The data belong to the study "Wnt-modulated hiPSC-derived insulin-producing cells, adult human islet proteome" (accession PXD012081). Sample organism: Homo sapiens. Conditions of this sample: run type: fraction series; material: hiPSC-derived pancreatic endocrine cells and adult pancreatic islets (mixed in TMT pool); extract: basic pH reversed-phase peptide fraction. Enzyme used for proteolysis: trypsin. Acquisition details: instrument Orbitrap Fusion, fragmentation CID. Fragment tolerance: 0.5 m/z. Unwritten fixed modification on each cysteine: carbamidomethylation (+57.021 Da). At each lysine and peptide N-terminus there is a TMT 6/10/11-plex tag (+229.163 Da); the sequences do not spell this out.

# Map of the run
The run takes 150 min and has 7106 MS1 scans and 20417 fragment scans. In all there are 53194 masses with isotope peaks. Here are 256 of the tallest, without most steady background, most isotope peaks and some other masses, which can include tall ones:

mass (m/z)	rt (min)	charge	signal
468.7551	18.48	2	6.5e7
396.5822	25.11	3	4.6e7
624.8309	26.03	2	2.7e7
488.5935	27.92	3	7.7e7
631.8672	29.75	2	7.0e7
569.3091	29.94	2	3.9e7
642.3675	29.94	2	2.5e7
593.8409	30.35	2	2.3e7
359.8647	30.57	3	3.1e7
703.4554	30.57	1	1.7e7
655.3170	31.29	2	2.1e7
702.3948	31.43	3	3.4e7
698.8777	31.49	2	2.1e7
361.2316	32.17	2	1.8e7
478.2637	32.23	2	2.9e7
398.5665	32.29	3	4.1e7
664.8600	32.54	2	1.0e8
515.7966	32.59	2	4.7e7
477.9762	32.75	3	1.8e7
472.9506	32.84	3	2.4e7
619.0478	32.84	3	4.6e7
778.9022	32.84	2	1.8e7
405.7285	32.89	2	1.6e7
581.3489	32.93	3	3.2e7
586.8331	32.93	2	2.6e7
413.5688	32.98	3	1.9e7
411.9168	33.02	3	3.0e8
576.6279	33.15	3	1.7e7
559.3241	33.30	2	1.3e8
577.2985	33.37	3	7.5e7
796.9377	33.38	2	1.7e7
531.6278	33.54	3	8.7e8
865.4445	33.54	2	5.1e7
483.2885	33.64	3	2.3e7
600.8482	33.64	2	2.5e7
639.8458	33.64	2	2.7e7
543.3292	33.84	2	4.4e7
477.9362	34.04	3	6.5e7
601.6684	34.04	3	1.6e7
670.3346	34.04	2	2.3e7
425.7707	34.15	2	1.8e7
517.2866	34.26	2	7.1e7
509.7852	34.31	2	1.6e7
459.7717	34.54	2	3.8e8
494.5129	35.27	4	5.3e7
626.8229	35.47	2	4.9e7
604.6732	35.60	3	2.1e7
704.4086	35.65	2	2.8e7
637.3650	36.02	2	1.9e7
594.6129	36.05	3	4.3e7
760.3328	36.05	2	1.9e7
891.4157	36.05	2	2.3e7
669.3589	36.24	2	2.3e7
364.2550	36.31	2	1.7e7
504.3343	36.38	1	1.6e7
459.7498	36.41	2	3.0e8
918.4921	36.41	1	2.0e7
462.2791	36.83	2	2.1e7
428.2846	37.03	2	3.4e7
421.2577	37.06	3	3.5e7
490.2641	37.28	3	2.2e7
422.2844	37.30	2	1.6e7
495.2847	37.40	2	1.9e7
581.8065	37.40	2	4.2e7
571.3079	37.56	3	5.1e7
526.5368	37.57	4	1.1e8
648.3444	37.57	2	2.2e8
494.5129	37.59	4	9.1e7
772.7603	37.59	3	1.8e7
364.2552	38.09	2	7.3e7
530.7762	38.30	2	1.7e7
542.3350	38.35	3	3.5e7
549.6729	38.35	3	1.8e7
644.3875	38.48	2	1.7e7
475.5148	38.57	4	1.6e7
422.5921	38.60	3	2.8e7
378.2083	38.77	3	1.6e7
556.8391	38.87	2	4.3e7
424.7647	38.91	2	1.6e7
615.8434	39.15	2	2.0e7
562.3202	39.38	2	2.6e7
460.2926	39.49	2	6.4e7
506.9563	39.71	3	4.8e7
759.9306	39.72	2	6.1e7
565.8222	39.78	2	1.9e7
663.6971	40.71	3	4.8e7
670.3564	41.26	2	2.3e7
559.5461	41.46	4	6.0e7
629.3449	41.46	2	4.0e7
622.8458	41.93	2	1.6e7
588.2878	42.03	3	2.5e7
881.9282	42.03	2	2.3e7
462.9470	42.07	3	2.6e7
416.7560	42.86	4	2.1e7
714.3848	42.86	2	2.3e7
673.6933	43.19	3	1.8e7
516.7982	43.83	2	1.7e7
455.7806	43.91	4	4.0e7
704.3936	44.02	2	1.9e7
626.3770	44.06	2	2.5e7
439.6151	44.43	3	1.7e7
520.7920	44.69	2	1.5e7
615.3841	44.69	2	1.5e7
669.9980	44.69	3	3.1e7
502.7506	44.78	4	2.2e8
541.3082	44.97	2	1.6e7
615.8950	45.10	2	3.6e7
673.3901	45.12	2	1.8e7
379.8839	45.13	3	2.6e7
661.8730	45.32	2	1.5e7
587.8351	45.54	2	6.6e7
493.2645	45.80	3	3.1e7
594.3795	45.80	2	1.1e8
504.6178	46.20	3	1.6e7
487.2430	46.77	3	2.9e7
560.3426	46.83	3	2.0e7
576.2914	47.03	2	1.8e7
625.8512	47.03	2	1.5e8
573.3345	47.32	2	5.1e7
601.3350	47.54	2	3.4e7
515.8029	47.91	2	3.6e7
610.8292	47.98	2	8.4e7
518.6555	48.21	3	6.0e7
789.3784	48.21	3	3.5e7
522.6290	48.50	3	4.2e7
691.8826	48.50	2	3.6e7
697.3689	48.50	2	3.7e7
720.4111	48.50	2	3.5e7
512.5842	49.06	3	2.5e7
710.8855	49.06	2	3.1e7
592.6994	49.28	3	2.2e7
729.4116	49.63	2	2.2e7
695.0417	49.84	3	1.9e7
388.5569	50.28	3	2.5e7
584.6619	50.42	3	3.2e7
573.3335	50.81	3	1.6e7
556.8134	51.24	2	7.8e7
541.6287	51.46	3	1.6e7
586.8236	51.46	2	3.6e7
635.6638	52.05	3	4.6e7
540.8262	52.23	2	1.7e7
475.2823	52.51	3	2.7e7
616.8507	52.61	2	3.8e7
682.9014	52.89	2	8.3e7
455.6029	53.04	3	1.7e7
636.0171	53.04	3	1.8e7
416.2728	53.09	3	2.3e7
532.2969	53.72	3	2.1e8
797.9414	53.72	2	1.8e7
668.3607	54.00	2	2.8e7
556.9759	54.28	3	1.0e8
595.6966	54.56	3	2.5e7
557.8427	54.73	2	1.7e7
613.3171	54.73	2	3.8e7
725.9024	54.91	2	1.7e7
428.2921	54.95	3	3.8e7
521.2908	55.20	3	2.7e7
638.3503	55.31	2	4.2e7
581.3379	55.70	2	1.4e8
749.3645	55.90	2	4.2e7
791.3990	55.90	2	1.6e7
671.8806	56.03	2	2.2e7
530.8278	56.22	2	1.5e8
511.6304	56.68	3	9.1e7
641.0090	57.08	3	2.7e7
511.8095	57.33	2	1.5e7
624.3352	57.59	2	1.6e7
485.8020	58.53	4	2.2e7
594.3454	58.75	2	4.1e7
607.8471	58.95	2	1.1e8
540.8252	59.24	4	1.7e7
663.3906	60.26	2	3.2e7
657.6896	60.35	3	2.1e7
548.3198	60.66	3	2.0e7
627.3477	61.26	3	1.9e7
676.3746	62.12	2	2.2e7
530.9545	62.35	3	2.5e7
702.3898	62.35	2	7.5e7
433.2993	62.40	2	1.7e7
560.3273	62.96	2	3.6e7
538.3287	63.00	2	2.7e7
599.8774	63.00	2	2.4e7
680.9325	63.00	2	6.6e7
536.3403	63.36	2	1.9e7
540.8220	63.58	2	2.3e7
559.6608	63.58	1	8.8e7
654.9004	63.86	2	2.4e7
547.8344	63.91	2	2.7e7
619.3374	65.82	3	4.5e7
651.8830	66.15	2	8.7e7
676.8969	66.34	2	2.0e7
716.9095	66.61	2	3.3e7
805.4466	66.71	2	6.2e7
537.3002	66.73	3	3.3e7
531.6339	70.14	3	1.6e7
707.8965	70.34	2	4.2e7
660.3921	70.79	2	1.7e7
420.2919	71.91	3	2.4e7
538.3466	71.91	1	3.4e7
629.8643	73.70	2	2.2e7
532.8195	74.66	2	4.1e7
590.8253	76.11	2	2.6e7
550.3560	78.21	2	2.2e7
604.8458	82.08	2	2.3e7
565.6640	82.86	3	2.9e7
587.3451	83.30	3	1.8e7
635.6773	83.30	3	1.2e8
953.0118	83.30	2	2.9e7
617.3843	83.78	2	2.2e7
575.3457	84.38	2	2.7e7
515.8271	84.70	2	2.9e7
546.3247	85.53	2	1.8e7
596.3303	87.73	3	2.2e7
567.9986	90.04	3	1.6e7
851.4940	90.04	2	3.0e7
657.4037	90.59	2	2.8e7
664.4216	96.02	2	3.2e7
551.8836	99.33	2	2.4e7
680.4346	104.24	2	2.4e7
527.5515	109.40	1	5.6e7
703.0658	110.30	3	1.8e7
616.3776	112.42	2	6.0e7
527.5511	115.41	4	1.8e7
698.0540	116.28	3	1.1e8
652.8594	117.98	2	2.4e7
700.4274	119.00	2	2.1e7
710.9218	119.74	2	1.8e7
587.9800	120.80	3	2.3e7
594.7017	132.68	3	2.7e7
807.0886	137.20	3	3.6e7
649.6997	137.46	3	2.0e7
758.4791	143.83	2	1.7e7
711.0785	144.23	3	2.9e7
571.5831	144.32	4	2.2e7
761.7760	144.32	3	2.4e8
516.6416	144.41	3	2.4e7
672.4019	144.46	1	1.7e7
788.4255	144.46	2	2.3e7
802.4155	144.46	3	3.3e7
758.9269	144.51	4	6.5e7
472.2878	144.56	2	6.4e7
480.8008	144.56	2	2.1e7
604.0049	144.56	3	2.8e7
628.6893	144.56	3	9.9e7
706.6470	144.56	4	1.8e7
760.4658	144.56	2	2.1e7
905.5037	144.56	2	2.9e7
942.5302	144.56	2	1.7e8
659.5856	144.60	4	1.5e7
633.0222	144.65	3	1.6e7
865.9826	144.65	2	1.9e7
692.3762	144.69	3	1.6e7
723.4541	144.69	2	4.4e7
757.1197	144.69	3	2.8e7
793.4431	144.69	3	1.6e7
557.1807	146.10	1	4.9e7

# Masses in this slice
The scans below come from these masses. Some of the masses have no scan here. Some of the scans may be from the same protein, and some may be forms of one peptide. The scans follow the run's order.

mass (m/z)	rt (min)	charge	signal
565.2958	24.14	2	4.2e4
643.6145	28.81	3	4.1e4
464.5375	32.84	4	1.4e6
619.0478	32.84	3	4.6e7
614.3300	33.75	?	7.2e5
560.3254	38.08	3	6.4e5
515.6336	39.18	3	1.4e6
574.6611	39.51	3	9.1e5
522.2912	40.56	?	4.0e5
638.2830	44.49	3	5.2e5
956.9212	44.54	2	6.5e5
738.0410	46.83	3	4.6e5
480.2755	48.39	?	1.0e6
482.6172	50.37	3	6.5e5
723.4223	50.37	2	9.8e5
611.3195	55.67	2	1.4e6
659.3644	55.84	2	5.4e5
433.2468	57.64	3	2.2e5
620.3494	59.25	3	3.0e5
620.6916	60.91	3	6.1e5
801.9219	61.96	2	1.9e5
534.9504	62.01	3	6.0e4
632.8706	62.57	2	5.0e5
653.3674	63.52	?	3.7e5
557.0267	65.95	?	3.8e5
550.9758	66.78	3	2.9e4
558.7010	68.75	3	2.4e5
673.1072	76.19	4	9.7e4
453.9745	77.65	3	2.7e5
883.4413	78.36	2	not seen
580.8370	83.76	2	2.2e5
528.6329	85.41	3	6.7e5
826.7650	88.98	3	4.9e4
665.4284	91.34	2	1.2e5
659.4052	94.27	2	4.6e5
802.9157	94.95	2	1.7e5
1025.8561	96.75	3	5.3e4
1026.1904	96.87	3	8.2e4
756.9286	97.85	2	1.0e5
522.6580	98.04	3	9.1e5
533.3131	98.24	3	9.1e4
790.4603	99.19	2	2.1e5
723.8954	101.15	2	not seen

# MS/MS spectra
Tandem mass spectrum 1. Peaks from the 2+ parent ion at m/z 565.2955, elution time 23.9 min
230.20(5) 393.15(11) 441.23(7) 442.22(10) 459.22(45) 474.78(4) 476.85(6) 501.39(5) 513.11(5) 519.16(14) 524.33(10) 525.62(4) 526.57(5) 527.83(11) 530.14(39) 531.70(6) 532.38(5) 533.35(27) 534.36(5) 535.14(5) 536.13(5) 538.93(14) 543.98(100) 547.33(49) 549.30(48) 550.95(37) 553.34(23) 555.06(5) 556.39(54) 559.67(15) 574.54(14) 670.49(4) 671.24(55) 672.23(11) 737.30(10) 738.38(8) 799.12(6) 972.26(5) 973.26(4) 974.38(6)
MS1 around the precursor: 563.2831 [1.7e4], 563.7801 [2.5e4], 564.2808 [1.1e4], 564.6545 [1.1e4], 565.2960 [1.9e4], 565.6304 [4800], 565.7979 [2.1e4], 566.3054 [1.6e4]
Leading candidate: YDYAGVGR - possible; YYDAGVGR - unlikely
Two adjacent residues could be the other way round.
Fragment assignments, assuming the first: 230.20: y5^2, 393.15: b1, 441.23: y5-18, 442.22: y5-17, 459.22: y5, 556.39: parent-18^2, 671.24: b3, 672.23: b3 iso1, 737.30: y7

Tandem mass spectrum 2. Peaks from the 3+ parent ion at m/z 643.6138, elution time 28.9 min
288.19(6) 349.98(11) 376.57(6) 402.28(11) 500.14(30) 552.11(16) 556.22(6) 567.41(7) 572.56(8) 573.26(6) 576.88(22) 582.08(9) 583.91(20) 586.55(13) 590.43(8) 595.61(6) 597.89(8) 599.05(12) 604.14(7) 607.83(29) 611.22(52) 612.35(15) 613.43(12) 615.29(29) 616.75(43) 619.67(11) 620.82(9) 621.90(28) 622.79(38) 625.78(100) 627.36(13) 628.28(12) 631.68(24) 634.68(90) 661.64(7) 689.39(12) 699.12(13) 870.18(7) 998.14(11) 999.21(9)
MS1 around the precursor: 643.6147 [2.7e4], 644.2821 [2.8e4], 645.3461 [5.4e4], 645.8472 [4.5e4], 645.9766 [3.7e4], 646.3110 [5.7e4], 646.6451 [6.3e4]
Leading candidate: TAPQASGCDLM(+15.99)CCGR - probable
Fragment assignments: 402.28: b2, 552.11: y4, 572.56: y9^2, 627.36: b4, 689.39: b11^2, 699.12: y5

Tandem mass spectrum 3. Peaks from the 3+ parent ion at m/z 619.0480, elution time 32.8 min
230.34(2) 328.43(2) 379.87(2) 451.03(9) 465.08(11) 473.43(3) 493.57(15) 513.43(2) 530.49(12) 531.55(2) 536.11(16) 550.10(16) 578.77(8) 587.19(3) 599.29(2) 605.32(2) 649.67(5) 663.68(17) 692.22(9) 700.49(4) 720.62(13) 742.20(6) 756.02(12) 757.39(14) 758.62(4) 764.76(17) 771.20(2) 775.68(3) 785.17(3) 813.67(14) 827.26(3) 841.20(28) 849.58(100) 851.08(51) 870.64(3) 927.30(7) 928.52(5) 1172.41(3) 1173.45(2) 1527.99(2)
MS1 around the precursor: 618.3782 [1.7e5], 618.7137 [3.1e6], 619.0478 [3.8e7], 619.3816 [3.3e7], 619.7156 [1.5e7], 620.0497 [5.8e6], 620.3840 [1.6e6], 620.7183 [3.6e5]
Leading candidate: GEKGDPGLIGPK - confident
Fragment assignments: 473.43: y2, 530.49: y3, 531.55: y3 iso1, 663.68: b9^2, 692.22: b10^2, 720.62: y10^2, 785.17: y11^2, 813.67: y6

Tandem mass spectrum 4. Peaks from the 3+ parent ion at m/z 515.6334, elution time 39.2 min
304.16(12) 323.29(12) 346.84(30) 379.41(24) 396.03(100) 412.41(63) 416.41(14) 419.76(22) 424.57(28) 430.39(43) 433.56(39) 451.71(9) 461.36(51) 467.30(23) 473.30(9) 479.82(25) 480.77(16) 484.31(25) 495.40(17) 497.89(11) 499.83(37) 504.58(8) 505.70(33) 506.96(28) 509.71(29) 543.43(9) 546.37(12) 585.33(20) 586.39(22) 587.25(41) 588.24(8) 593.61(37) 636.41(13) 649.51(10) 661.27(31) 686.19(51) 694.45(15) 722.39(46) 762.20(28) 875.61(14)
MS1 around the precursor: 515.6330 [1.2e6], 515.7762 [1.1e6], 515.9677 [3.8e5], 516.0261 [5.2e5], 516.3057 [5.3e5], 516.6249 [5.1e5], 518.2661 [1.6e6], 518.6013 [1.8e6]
Leading candidate: EILHHVNQAVR - confident
Fragment assignments: 412.41: y7^2, 430.39: b5^2, 473.30: y4, 479.82: b6^2, 509.71: parent-18^3, 585.33: b3, 587.25: y5, 588.24: y5 iso1, 593.61: y10^2, 636.41: b9^2, 686.19: b10^2 or y6, 722.39: b4

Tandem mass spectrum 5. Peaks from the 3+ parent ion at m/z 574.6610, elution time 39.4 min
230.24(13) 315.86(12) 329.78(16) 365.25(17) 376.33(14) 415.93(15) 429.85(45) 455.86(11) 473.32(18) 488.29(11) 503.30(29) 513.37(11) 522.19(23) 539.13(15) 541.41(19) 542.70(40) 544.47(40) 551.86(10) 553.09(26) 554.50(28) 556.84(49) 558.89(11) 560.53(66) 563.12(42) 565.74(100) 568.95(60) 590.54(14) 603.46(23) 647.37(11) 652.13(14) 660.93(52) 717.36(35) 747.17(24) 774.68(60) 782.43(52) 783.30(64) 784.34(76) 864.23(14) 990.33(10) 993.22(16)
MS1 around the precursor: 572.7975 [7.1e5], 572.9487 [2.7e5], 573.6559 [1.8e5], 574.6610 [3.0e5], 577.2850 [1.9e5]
Leading candidate: KAAEFNSNLNR - confident
Fragment assignments: 329.78: b2^2, 365.25: b3^2, 429.85: b4^2, 488.29: y8-18^2, 503.30: b5^2, 560.53: b6^2, 603.46: y5, 652.13: b8-18^2, 660.93: b8^2, 717.36: y6 or b9^2, 774.68: b10^2

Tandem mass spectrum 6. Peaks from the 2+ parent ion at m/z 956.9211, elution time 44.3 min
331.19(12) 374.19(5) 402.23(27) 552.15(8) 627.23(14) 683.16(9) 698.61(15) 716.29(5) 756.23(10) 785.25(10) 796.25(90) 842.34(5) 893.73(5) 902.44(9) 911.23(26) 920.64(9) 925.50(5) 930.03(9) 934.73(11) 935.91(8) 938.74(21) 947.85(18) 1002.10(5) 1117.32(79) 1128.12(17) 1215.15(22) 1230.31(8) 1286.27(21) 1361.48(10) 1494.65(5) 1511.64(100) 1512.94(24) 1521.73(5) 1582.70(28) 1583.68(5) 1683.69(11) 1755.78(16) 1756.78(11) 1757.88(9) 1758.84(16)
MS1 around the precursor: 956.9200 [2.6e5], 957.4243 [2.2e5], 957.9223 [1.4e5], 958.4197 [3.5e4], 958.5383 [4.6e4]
Relative to scan 2, the neutral mass is about 15.99 Da lighter. Shared peaks include that scan's b2, b4 and y4. Shifted by that mass: that scan's y5 to 683.16.
Leading candidate: TAPQASGCDLMCCGR - confident
Fragment assignments: 331.19: b1, 402.23: b2, 552.15: y4, 627.23: b4, 683.16: y5, 698.61: y12-18^2 or b5, 756.23: y13^2, 785.25: b6, 796.25: y6, 842.34: b7, 911.23: y7, 947.85: parent-18^2, 1002.10: b8, 1117.32: b9, 1128.12: y9, 1215.15: y10, 1230.31: b10, 1286.27: y11, 1361.48: b11, 1494.65: y13-17, 1511.64: y13, 1521.73: b12, 1582.70: y14, 1583.68: y14 iso1

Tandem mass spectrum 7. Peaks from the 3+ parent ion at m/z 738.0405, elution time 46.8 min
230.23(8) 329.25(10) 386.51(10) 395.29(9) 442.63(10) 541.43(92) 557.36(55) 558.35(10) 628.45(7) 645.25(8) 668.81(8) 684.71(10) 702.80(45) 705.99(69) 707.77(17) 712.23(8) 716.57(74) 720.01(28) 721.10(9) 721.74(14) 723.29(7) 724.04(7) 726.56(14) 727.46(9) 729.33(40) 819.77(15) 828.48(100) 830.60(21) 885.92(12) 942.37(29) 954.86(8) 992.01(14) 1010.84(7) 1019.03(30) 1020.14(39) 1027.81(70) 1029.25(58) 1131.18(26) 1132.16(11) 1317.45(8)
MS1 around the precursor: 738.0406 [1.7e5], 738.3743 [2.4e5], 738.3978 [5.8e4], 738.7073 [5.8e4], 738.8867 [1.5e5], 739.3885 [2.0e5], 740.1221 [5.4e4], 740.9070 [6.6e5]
Leading candidate: VLDANNCDYEQKER - confident
Fragment assignments: 329.25: b1, 395.29: y4^2, 541.43: y6^2, 557.36: b3, 558.35: b3 iso1, 628.45: b4, 712.23: b10^2, 828.48: y11^2, 885.92: y12^2, 942.37: y13^2, 954.86: b12^2

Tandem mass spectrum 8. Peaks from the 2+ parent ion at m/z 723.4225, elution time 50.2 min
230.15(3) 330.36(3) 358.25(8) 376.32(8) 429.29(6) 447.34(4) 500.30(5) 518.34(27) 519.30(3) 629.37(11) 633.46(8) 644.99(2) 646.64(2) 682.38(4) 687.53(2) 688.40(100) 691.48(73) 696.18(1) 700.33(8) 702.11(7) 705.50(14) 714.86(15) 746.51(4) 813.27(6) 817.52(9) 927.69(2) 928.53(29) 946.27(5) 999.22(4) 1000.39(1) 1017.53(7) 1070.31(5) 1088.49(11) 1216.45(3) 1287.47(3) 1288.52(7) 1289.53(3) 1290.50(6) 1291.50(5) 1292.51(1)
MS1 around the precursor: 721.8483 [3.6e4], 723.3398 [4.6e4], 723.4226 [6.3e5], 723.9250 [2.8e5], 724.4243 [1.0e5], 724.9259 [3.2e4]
Leading candidate: QAAEALDAAK - confident
Fragment assignments: 330.36: a1, 376.32: y1, 447.34: y2, 518.34: y3, 519.30: y3 iso1, 629.37: b4, 633.46: y4, 682.38: b5-18, 700.33: b5, 746.51: y5, 817.52: y6, 928.53: b7, 1017.53: y8, 1088.49: y9

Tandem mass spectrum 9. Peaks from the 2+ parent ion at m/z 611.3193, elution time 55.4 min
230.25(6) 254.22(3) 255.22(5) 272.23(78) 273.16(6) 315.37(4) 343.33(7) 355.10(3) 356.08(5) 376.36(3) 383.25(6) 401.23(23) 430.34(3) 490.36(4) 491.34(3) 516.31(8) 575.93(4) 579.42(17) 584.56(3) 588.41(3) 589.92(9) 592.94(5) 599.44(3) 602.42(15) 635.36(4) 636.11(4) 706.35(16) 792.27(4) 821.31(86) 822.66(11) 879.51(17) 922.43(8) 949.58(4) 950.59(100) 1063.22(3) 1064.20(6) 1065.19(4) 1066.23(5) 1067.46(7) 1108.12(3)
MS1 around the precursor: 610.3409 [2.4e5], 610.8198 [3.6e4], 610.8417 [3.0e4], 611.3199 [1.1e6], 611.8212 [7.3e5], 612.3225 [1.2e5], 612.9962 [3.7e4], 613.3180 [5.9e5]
Leading candidate: ISFEDEPR - confident
Fragment assignments: 254.22: y2-18, 255.22: y2-17, 272.23: y2, 315.37: a1, 343.33: b1, 383.25: y3-18, 401.23: y3, 430.34: b2, 516.31: y4, 602.42: parent-18^2, 706.35: b4, 792.27: y6, 821.31: b5, 879.51: y7, 922.43: a6, 950.59: b6

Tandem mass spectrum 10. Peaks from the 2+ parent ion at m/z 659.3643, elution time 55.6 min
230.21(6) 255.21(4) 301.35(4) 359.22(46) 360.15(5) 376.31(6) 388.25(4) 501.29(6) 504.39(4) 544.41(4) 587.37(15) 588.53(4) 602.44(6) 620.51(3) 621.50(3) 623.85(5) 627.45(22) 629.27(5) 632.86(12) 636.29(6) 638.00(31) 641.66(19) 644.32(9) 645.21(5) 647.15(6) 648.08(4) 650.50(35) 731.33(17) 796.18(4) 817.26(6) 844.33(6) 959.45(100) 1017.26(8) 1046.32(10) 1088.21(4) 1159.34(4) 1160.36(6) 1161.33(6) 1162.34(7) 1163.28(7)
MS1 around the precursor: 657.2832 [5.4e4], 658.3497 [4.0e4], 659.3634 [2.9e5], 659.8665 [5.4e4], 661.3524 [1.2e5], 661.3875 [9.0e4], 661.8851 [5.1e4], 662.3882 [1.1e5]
Leading candidate: ASLTELDSPR - confident
Fragment assignments: 255.21: y2-17, 359.22: y3, 388.25: b2, 501.29: b3, 587.37: y5, 588.53: y5 iso1, 602.44: b4, 650.50: parent-18^2, 731.33: b5, 817.26: y7, 844.33: b6, 959.45: b7, 1017.26: y9, 1046.32: b8

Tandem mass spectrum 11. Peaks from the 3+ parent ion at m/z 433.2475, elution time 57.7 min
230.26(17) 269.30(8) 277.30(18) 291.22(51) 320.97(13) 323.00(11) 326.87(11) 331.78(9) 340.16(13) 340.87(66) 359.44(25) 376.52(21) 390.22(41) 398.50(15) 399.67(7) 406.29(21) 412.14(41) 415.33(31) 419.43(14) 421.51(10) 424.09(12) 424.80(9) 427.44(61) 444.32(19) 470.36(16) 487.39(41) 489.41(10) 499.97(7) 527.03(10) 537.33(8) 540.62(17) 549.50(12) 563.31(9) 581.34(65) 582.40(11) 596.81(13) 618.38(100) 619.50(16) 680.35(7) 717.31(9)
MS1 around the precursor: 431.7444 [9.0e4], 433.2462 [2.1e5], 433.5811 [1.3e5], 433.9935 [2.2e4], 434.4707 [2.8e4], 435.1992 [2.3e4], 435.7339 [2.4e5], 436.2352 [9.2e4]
Leading candidate: VDHVMQLAR - confident
Fragment assignments: 291.22: b3^2, 331.78: b4-18^2, 340.87: b4^2, 359.44: y6^2, 406.29: b5^2, 427.44: parent-18^3, 444.32: b2, 470.36: b6^2 or y4-17, 487.39: y4, 527.03: b7^2, 563.31: b3-18, 581.34: b3, 582.40: b3 iso1, 618.38: y5, 619.50: y5 iso1, 680.35: b4, 717.31: y6

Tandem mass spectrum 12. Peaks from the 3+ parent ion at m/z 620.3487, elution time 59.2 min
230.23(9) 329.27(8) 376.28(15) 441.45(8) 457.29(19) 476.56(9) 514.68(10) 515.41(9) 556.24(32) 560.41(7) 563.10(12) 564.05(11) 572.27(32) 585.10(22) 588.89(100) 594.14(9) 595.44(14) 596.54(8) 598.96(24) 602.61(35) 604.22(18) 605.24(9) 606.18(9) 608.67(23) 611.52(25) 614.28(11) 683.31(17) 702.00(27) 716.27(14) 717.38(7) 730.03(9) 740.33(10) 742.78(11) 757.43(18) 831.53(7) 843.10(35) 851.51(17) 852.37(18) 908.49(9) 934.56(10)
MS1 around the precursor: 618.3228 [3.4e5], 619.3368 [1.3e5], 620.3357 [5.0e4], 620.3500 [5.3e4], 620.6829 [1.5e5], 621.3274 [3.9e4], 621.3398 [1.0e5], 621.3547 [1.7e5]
Leading candidate: VQPEGPAPSLPRPER - probable
Fragment assignments: 329.27: b1, 457.29: b2, 476.56: y8^2, 560.41: y10^2, 588.89: y11^2, 683.31: b4, 702.00: y13^2, 730.03: b12^2, 740.33: b5, 843.10: b14^2, 908.49: b7

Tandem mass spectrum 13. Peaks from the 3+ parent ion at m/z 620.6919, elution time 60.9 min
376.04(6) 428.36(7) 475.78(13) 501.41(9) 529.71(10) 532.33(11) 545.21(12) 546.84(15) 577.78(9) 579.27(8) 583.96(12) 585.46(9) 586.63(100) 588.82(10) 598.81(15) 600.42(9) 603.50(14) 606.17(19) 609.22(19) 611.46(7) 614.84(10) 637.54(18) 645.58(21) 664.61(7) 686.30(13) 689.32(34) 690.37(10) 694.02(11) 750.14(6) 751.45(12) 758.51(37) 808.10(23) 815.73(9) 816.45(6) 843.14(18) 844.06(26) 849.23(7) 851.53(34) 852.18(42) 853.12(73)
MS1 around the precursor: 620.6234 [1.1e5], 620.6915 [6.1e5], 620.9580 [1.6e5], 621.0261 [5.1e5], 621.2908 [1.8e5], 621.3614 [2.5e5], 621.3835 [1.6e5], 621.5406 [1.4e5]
Leading candidate: ENTDNIKLEVAR - confident
Fragment assignments: 529.71: y7^2, 586.63: y8^2, 614.84: parent-18^3, 637.54: b7^2, 689.32: b4, 690.37: b4 iso1, 694.02: b8^2, 751.45: y11^2, 758.51: b9^2, 808.10: b10^2

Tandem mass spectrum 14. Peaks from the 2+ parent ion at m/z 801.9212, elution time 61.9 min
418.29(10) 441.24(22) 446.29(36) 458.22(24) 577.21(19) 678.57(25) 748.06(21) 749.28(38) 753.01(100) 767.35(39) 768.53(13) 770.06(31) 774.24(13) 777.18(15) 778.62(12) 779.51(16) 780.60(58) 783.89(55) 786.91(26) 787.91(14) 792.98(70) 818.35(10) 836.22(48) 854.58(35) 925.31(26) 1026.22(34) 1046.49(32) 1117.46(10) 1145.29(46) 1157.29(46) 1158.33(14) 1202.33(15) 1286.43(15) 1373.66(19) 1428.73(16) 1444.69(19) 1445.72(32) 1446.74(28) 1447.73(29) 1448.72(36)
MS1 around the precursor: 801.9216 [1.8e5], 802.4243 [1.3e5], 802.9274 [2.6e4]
Leading candidate: SEMTASPLVGPER - confident
Fragment assignments: 418.29: a2, 441.24: y4-17, 446.29: b2, 458.22: y4, 577.21: b3, 749.28: b5, 767.35: y7, 768.53: y7 iso1, 792.98: parent-18^2, 818.35: b6-18, 836.22: b6, 854.58: y8, 925.31: y9, 1026.22: y10, 1046.49: b8, 1117.46: a9, 1145.29: b9, 1157.29: y11, 1158.33: y11 iso1, 1202.33: b10, 1286.43: y12, 1428.73: b12

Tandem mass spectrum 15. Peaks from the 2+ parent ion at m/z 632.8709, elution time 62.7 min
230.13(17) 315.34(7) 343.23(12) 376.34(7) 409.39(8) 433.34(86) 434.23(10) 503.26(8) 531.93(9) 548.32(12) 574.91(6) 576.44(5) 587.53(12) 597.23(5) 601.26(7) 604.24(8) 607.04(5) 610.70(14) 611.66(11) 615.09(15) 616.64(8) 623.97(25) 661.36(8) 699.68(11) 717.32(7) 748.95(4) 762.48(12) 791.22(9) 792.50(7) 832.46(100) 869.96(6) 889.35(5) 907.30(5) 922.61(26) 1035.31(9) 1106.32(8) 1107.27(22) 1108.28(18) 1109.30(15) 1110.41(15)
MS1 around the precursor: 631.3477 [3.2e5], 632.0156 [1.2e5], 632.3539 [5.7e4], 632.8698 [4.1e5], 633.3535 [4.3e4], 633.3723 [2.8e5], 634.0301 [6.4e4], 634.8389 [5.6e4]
Leading candidate: LCTLDGK - confident
Fragment assignments: 315.34: a1, 343.23: b1, 376.34: y1, 433.34: y2, 434.23: y2 iso1, 503.26: b2, 548.32: y3, 576.44: a3, 604.24: b3, 623.97: parent-18^2, 661.36: y4, 717.32: b4, 762.48: y5, 832.46: b5, 889.35: b6, 922.61: y6

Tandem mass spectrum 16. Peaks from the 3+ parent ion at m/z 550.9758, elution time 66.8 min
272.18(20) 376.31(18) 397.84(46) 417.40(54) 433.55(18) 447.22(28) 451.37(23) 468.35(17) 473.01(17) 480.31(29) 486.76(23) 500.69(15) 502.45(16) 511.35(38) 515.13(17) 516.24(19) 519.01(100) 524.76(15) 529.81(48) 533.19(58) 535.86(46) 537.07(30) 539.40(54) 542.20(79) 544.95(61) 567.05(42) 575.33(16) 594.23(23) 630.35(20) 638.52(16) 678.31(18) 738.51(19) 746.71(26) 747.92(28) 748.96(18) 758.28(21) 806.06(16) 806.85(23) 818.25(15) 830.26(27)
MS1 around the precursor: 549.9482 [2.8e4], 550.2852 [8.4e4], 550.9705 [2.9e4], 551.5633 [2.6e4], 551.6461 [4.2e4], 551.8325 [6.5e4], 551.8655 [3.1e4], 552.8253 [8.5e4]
Leading candidate: EAHLNVQQIVDR - confident
Fragment assignments: 397.84: b5^2, 447.22: b6^2, 502.45: b7-18^2 or y4, 511.35: b7^2, 539.40: a3, 544.95: parent-18^3, 567.05: b3, 575.33: b8^2, 630.35: y5, 758.28: y6

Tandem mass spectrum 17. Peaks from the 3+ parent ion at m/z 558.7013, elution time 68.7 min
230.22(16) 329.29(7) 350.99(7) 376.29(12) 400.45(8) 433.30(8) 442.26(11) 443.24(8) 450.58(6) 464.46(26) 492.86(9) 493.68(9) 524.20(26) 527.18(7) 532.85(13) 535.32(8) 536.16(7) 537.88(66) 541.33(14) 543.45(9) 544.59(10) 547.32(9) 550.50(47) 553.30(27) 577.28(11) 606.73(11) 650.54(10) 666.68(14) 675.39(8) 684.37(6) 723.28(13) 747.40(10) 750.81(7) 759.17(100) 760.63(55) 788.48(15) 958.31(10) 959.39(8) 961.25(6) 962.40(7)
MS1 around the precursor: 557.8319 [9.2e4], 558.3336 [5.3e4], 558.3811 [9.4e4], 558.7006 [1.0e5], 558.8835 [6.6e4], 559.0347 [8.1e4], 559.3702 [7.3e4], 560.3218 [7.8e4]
Leading candidate: IKVQGLNSK - confident
Fragment assignments: 350.99: b2^2, 376.29: y1, 400.45: b3^2, 464.46: b4^2, 492.86: b5^2, 577.28: y3, 606.73: b7^2, 666.68: y8^2, 747.40: y5

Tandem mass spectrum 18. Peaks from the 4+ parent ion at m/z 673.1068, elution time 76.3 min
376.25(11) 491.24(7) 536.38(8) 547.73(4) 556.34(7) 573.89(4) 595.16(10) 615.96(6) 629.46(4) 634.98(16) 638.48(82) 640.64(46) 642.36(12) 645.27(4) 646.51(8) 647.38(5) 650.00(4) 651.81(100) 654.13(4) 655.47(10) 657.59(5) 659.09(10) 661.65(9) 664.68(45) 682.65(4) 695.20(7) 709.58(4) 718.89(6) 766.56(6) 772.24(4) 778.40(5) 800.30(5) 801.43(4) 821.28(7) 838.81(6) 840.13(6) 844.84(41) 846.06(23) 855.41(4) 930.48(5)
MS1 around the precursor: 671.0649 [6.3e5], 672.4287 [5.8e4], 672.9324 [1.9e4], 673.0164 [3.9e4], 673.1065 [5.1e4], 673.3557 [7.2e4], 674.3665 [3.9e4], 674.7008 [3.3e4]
Leading candidate: YKTELCRPFEENGACK - confident
Fragment assignments: 376.25: y1, 536.38: y2, 595.16: b10^3, 638.48: b11^3, 640.64: y9^2, 646.51: y4-18, 664.68: y4, 778.40: y5, 855.41: y12^2

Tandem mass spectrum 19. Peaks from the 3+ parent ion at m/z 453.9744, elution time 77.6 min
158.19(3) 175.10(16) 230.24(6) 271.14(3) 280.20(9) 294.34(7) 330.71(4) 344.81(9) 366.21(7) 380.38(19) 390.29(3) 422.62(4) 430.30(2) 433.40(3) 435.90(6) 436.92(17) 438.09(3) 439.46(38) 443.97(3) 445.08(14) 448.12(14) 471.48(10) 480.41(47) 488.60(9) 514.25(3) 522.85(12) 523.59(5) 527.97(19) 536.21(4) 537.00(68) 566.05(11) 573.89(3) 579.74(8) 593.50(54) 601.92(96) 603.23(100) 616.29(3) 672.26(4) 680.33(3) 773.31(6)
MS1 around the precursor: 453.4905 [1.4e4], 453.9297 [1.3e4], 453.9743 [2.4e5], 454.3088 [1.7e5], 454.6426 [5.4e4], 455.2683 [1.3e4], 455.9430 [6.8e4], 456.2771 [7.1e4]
Leading candidate: KTAISLLR - confident
Fragment assignments: 175.10: y1, 271.14: y2-17, 294.34: b1^2, 344.81: b2^2, 380.38: b3^2, 436.92: b4^2, 448.12: parent-18^3, 471.48: b5-18^2, 480.41: b5^2, 527.97: b6-18^2, 537.00: b6^2, 593.50: b7^2

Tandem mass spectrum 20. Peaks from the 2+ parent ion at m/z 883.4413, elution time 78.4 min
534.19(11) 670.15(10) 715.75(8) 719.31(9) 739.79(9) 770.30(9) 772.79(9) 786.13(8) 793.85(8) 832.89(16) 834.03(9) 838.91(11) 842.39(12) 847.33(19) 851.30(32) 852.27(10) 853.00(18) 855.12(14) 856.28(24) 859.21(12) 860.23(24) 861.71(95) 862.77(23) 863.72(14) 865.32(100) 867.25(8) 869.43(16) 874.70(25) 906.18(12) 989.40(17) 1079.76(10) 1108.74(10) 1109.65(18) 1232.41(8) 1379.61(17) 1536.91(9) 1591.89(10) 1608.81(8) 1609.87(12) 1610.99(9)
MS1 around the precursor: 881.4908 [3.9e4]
Leading candidate: STQNAELCVFPDR - probable
Fragment assignments: 534.19: y4, 842.39: b6-18, 860.23: b6, 906.18: y7, 1232.41: b9, 1379.61: b10, 1591.89: b12

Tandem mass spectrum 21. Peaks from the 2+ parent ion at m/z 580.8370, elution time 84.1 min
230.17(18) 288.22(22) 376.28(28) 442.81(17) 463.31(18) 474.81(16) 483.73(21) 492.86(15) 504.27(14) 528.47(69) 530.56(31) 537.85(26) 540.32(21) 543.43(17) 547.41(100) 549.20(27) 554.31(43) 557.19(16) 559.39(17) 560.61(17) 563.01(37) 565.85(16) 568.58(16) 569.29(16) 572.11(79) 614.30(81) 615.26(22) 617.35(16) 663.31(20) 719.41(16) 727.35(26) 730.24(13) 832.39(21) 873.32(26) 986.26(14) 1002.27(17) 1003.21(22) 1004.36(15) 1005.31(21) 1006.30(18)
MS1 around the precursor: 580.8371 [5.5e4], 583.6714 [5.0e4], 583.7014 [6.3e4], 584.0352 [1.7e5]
Leading candidate: VIGDLMQR - probable
Fragment assignments: 547.41: y4, 572.11: parent-18^2, 614.30: b4, 615.26: b4 iso1, 719.41: y6, 727.35: b5, 832.39: y7

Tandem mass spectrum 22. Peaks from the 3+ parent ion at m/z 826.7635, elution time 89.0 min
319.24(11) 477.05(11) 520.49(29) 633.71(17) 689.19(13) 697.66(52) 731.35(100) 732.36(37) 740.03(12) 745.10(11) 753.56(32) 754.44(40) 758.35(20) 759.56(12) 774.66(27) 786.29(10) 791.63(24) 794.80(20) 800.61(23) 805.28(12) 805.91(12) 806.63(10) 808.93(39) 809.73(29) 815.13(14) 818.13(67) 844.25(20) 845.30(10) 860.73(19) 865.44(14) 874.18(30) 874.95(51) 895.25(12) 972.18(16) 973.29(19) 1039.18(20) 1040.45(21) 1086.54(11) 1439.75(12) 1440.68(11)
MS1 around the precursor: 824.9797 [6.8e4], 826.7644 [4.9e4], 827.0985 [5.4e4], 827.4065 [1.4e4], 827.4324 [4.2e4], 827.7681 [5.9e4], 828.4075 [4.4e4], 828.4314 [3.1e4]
Leading candidate: VVNTDHGSPEQLQIPVTDSGR - confident
Fragment assignments: 319.24: y3, 477.05: b7^2, 520.49: b8^2, 633.71: b10^2, 697.66: b11^2, 731.35: y7, 732.36: y7 iso1, 753.56: b12^2, 758.35: b5, 808.93: b13-18^2, 818.13: b13^2, 844.25: y8, 845.30: y8 iso1, 860.73: y16^2, 865.44: b14-18^2, 874.95: b14^2, 895.25: b6, 972.18: y9 or b16^2, 1039.18: b8, 1439.75: y13, 1440.68: y13 iso1

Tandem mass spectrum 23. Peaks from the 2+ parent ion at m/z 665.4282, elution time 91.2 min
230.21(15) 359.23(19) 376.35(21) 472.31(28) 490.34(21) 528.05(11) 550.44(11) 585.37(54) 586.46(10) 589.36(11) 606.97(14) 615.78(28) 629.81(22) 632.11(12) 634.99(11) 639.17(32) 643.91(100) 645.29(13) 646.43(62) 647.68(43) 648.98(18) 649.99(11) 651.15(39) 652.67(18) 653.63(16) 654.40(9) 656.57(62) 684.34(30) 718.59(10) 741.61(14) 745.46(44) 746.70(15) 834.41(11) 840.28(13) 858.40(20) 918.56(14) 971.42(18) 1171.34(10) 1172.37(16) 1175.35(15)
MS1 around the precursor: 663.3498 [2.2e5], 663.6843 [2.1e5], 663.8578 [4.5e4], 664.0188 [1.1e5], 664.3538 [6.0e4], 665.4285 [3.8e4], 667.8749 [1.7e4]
Leading candidate: Q(+0.98)LIVGVNK - probable; Q(+0.98)ILVGVNK - unlikely
The sequence fits with Ile and with Leu.
Fragment assignments, assuming the first: 359.23: b1, 376.35: y1, 472.31: b2, 490.34: y2, 585.37: b3, 586.46: b3 iso1, 589.36: y3, 646.43: y4, 656.57: parent-18^2, 684.34: b4, 741.61: b5, 745.46: y5

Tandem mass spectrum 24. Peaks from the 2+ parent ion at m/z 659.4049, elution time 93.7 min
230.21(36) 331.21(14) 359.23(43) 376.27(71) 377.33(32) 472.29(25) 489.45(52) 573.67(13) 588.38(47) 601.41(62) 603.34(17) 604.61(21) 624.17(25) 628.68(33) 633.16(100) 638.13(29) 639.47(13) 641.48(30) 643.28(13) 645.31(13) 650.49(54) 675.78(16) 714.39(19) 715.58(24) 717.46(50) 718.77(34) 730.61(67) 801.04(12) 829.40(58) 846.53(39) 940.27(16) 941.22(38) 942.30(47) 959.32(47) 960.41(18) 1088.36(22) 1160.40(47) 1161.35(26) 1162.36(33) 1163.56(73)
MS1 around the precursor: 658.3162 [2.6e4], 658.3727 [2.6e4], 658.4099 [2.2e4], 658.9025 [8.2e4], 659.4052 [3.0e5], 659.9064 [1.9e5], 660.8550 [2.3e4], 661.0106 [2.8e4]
Leading candidate: ELEEVIK - likely; ELEEVLK - unlikely
The sequence fits with Ile and with Leu.
Fragment assignments, assuming the first: 331.21: a1, 359.23: b1, 376.27: y1, 472.29: b2, 489.45: y2, 588.38: y3, 601.41: b3, 650.49: parent-18^2, 717.46: y4, 829.40: b5, 846.53: y5

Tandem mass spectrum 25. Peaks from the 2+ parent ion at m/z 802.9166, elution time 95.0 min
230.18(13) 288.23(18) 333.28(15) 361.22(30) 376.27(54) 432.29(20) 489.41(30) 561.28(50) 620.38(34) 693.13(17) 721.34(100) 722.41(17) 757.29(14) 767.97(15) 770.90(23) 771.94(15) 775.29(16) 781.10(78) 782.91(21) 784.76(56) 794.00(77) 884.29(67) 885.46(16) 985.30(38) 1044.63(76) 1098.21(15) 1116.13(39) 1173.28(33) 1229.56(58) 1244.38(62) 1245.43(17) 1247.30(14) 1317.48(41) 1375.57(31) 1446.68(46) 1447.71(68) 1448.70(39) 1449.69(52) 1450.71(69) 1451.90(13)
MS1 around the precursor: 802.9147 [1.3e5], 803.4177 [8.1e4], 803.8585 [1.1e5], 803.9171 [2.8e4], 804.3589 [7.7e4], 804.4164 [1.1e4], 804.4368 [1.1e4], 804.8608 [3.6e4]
Leading candidate: MAECYTMLK - confident
Fragment assignments: 333.28: a1, 361.22: b1, 376.27: y1, 432.29: b2, 489.41: y2, 561.28: b3, 620.38: y3, 721.34: y4 or b4, 794.00: parent-18^2, 884.29: y5 or b5, 985.30: b6, 1044.63: y6, 1173.28: y7, 1229.56: b8, 1244.38: y8, 1245.43: y8 iso1

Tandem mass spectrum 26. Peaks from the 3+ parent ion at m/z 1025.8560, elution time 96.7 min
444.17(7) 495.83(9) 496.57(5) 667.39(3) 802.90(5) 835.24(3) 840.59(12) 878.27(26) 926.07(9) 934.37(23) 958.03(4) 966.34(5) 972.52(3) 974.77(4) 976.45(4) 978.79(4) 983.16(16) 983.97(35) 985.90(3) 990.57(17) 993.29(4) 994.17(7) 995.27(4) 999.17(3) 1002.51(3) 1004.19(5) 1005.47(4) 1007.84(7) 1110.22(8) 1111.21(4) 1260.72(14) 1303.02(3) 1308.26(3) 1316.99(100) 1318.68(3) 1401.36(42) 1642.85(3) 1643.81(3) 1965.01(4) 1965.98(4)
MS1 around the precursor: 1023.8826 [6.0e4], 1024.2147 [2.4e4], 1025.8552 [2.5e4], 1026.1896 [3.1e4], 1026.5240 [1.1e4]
Leading candidate: GLARPEHPPPAPTGQDDPQSQLLPAPC - possible
Fragment assignments: 444.17: y4, 495.83: b7^2, 802.90: b21^3, 840.59: b22^3, 878.27: b23^3, 926.07: b16^2, 934.37: b25^3, 972.52: b7-18, 983.97: b17^2, 990.57: b7, 1303.02: y24^2, 1316.99: b23^2

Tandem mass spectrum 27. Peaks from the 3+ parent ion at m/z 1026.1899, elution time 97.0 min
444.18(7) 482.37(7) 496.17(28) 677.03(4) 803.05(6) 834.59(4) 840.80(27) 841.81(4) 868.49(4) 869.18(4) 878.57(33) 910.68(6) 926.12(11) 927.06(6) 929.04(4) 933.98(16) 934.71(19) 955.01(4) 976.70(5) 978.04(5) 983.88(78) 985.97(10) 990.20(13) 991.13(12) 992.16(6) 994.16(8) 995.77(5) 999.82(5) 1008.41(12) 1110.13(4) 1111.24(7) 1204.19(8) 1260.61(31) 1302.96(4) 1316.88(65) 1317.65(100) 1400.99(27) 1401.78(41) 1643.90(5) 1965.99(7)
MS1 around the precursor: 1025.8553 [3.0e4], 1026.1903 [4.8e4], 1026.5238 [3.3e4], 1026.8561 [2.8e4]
Leading candidate: GLARPEHPPPAPTGQDDPQSQLLPAPC selected as M+1 - likely
Fragment assignments: 444.18: y4, 496.17: b7^2, 677.03: b11^2, 803.05: b21^3, 840.80: b22^3, 878.57: b23^3, 910.68: b24^3, 926.12: b16^2, 983.88: b17^2, 985.97: y19-18^2, 1260.61: b22^2, 1302.96: y24^2, 1316.88: b23^2, 1400.99: b25^2, 1965.99: b17

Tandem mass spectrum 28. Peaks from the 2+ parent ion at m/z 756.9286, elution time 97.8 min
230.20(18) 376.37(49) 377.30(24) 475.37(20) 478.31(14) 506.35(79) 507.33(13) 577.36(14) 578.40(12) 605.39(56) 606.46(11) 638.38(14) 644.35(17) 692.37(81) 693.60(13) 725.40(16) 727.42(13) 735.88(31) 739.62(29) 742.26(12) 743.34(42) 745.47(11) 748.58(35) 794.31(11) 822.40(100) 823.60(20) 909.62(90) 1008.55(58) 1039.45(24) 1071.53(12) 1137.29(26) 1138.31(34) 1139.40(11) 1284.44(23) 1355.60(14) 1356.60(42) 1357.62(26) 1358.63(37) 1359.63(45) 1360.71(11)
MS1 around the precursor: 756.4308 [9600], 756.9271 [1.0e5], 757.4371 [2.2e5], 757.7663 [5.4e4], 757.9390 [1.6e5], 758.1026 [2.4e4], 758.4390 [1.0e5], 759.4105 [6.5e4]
Leading candidate: AAAYLSEAMK - probable
Fragment assignments: 376.37: y1, 794.31: y5

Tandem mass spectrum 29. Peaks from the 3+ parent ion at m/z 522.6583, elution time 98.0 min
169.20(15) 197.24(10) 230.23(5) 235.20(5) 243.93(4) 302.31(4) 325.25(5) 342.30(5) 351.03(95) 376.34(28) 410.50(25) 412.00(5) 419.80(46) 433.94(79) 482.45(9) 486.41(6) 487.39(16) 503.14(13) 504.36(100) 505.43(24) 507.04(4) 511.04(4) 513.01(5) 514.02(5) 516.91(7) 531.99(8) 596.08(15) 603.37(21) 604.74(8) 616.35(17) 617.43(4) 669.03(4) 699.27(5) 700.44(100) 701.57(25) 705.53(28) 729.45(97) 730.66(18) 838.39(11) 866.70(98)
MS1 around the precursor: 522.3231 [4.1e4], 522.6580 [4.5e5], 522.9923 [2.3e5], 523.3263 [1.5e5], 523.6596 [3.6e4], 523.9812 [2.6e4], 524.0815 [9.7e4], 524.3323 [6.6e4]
Leading candidate: ICLLHPVQK - confident
Fragment assignments: 302.31: y3^2, 351.03: y4^2, 376.34: y1, 433.94: b5^2, 482.45: b6^2, 486.41: y2-18, 487.39: y2-17, 503.14: b2, 504.36: y2, 505.43: y2 iso1, 531.99: b7^2, 596.08: b8^2, 603.37: y3, 616.35: b3, 617.43: b3 iso1, 700.44: y4, 701.57: y4 iso1, 729.45: b4

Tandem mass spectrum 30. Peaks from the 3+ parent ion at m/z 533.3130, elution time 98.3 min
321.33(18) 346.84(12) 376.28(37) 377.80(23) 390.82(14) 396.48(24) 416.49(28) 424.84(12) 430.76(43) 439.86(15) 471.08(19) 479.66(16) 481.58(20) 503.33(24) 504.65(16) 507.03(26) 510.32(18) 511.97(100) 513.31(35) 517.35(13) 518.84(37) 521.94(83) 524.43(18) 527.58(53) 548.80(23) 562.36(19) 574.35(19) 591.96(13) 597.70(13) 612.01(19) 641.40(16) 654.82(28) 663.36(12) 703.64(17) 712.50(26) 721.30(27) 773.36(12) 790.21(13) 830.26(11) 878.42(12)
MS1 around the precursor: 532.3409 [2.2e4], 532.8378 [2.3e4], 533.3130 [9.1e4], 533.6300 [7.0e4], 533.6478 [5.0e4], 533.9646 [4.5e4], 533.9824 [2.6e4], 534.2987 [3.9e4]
Leading candidate: LQAVLADNQQLR - likely
Fragment assignments: 479.66: y8^2, 518.84: b8-18^2, 524.43: b3-18, 527.58: parent-18^3, 591.96: b9^2, 641.40: b4, 703.64: b11-18^2, 712.50: b11^2, 773.36: y6

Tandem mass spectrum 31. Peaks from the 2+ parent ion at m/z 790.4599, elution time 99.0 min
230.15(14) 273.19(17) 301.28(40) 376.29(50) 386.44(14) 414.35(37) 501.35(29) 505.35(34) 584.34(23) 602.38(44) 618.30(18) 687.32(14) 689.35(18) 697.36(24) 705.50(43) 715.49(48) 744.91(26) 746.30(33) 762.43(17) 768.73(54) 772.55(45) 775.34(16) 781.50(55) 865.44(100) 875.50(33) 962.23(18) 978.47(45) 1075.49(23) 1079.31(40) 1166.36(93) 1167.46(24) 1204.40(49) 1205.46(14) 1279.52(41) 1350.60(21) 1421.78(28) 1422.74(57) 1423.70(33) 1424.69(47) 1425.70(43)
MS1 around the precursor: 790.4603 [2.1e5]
Leading candidate: AISTICSLEK - confident
Fragment assignments: 273.19: a1, 301.28: b1, 376.29: y1, 386.44: a2, 414.35: b2, 501.35: b3, 505.35: y2, 584.34: b4-18, 602.38: b4, 618.30: y3, 697.36: b5-18, 705.50: y4, 715.49: b5, 781.50: parent-18^2, 865.44: y5, 875.50: b6, 962.23: b7, 978.47: y6, 1075.49: b8, 1079.31: y7, 1166.36: y8, 1167.46: y8 iso1, 1279.52: y9

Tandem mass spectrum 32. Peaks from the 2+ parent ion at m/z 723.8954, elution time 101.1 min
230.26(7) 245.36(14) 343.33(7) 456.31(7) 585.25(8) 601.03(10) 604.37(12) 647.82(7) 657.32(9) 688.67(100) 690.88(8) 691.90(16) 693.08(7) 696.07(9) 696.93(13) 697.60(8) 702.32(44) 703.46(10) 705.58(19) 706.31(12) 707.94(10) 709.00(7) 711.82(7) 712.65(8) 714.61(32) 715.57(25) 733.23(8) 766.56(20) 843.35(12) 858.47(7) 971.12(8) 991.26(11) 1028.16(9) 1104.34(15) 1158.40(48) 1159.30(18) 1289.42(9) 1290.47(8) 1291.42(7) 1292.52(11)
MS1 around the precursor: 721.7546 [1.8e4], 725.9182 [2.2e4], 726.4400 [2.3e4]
Leading candidate: LLEEENAMLR - confident
Fragment assignments: 343.33: b1, 456.31: b2, 585.25: b3, 604.37: y5, 696.07: b4-18, 714.61: parent-18^2, 733.23: y6, 843.35: b5, 991.26: y8, 1028.16: b7, 1104.34: y9

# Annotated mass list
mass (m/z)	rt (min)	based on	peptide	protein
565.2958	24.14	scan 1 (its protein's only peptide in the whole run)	YDYAGVGR (only a guess)	HOXD12, if the peptide is right (rests on one peptide)
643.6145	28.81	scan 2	TAPQASGCDLM(+15.99)CCGR	WNT7A
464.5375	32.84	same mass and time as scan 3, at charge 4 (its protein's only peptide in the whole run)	GEKGDPGLIGPK	ADIPOQ (rests on one peptide)
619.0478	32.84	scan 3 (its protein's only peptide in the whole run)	GEKGDPGLIGPK	ADIPOQ (rests on one peptide)
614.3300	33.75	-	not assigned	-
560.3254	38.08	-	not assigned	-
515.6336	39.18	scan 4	EILHHVNQAVR	ARHGEF1
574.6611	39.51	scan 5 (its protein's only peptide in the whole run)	KAAEFNSNLNR	PHF10 (rests on one peptide)
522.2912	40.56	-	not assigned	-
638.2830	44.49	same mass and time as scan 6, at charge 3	TAPQASGCDLMCCGR	WNT7A
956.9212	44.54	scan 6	TAPQASGCDLMCCGR	WNT7A
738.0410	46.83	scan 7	VLDANNCDYEQKER	MARK1
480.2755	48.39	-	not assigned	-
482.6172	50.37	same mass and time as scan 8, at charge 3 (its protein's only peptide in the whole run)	QAAEALDAAK	ALPI (rests on one peptide)
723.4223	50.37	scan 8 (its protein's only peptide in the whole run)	QAAEALDAAK	ALPI (rests on one peptide)
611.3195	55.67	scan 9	ISFEDEPR	SLC4A7 (or a close relative)
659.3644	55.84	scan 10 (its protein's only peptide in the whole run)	ASLTELDSPR	RAD17 (rests on one peptide)
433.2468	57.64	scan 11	VDHVMQLAR	ABCB10
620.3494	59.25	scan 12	VQPEGPAPSLPRPER	ATF6B
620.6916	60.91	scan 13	ENTDNIKLEVAR	ADGRL3
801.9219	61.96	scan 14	SEMTASPLVGPER	MARK1
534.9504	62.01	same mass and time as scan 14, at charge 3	SEMTASPLVGPER	MARK1
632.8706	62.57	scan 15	LCTLDGK	DCLK2
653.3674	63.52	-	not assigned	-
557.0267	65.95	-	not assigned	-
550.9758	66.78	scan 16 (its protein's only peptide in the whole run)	EAHLNVQQIVDR	CEP290 (rests on one peptide)
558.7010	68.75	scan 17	IKVQGLNSK	FLNC
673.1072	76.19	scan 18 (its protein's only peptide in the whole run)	YKTELCRPFEENGACK	ZFP36L1 (rests on one peptide)
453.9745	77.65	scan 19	KTAISLLR	PKP2
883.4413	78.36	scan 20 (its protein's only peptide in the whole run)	STQNAELCVFPDR	SLX4IP (rests on one peptide)
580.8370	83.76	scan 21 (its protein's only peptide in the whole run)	VIGDLMQR	FHIP2B (rests on one peptide)
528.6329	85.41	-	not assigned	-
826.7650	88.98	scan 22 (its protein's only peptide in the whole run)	VVNTDHGSPEQLQIPVTDSGR	SDE2 (rests on one peptide)
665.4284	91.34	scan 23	Q(+0.98)LIVGVNK	EEF1A1 (or a close relative)
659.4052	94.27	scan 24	ELEEVIK (I or L uncertain)	PSMA5 (or a close relative)
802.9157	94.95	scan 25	MAECYTMLK	ANAPC7
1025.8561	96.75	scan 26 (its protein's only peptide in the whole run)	GLARPEHPPPAPTGQDDPQSQLLPAPC (uncertain)	TMEM175, if the peptide is right (rests on one peptide)
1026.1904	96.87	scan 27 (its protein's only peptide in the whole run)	GLARPEHPPPAPTGQDDPQSQLLPAPC selected as M+1 (uncertain)	TMEM175, if the peptide is right (rests on one peptide)
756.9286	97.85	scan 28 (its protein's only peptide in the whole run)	AAAYLSEAMK	NRBF2 (rests on one peptide)
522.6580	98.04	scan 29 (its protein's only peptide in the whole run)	ICLLHPVQK	EDNRB (rests on one peptide)
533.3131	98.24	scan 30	LQAVLADNQQLR (uncertain)	ATF6B, if the peptide is right
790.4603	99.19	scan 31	AISTICSLEK	ANAPC7
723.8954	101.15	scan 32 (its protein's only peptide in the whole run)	LLEEENAMLR	ZC3H10 (rests on one peptide)

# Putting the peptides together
- Scans 7 and 14: 2 peptides of Serine/threonine-protein kinase MARK1 (MARK1, Q9P0L2). These scans cover residues 470-482 and 724-737 of its 795 residues.
- Scans 25 and 31: 2 peptides of Anaphase-promoting complex subunit 7 (ANAPC7, Q9UJX3). These scans cover residues 108-116 and 220-229 of its 565 residues.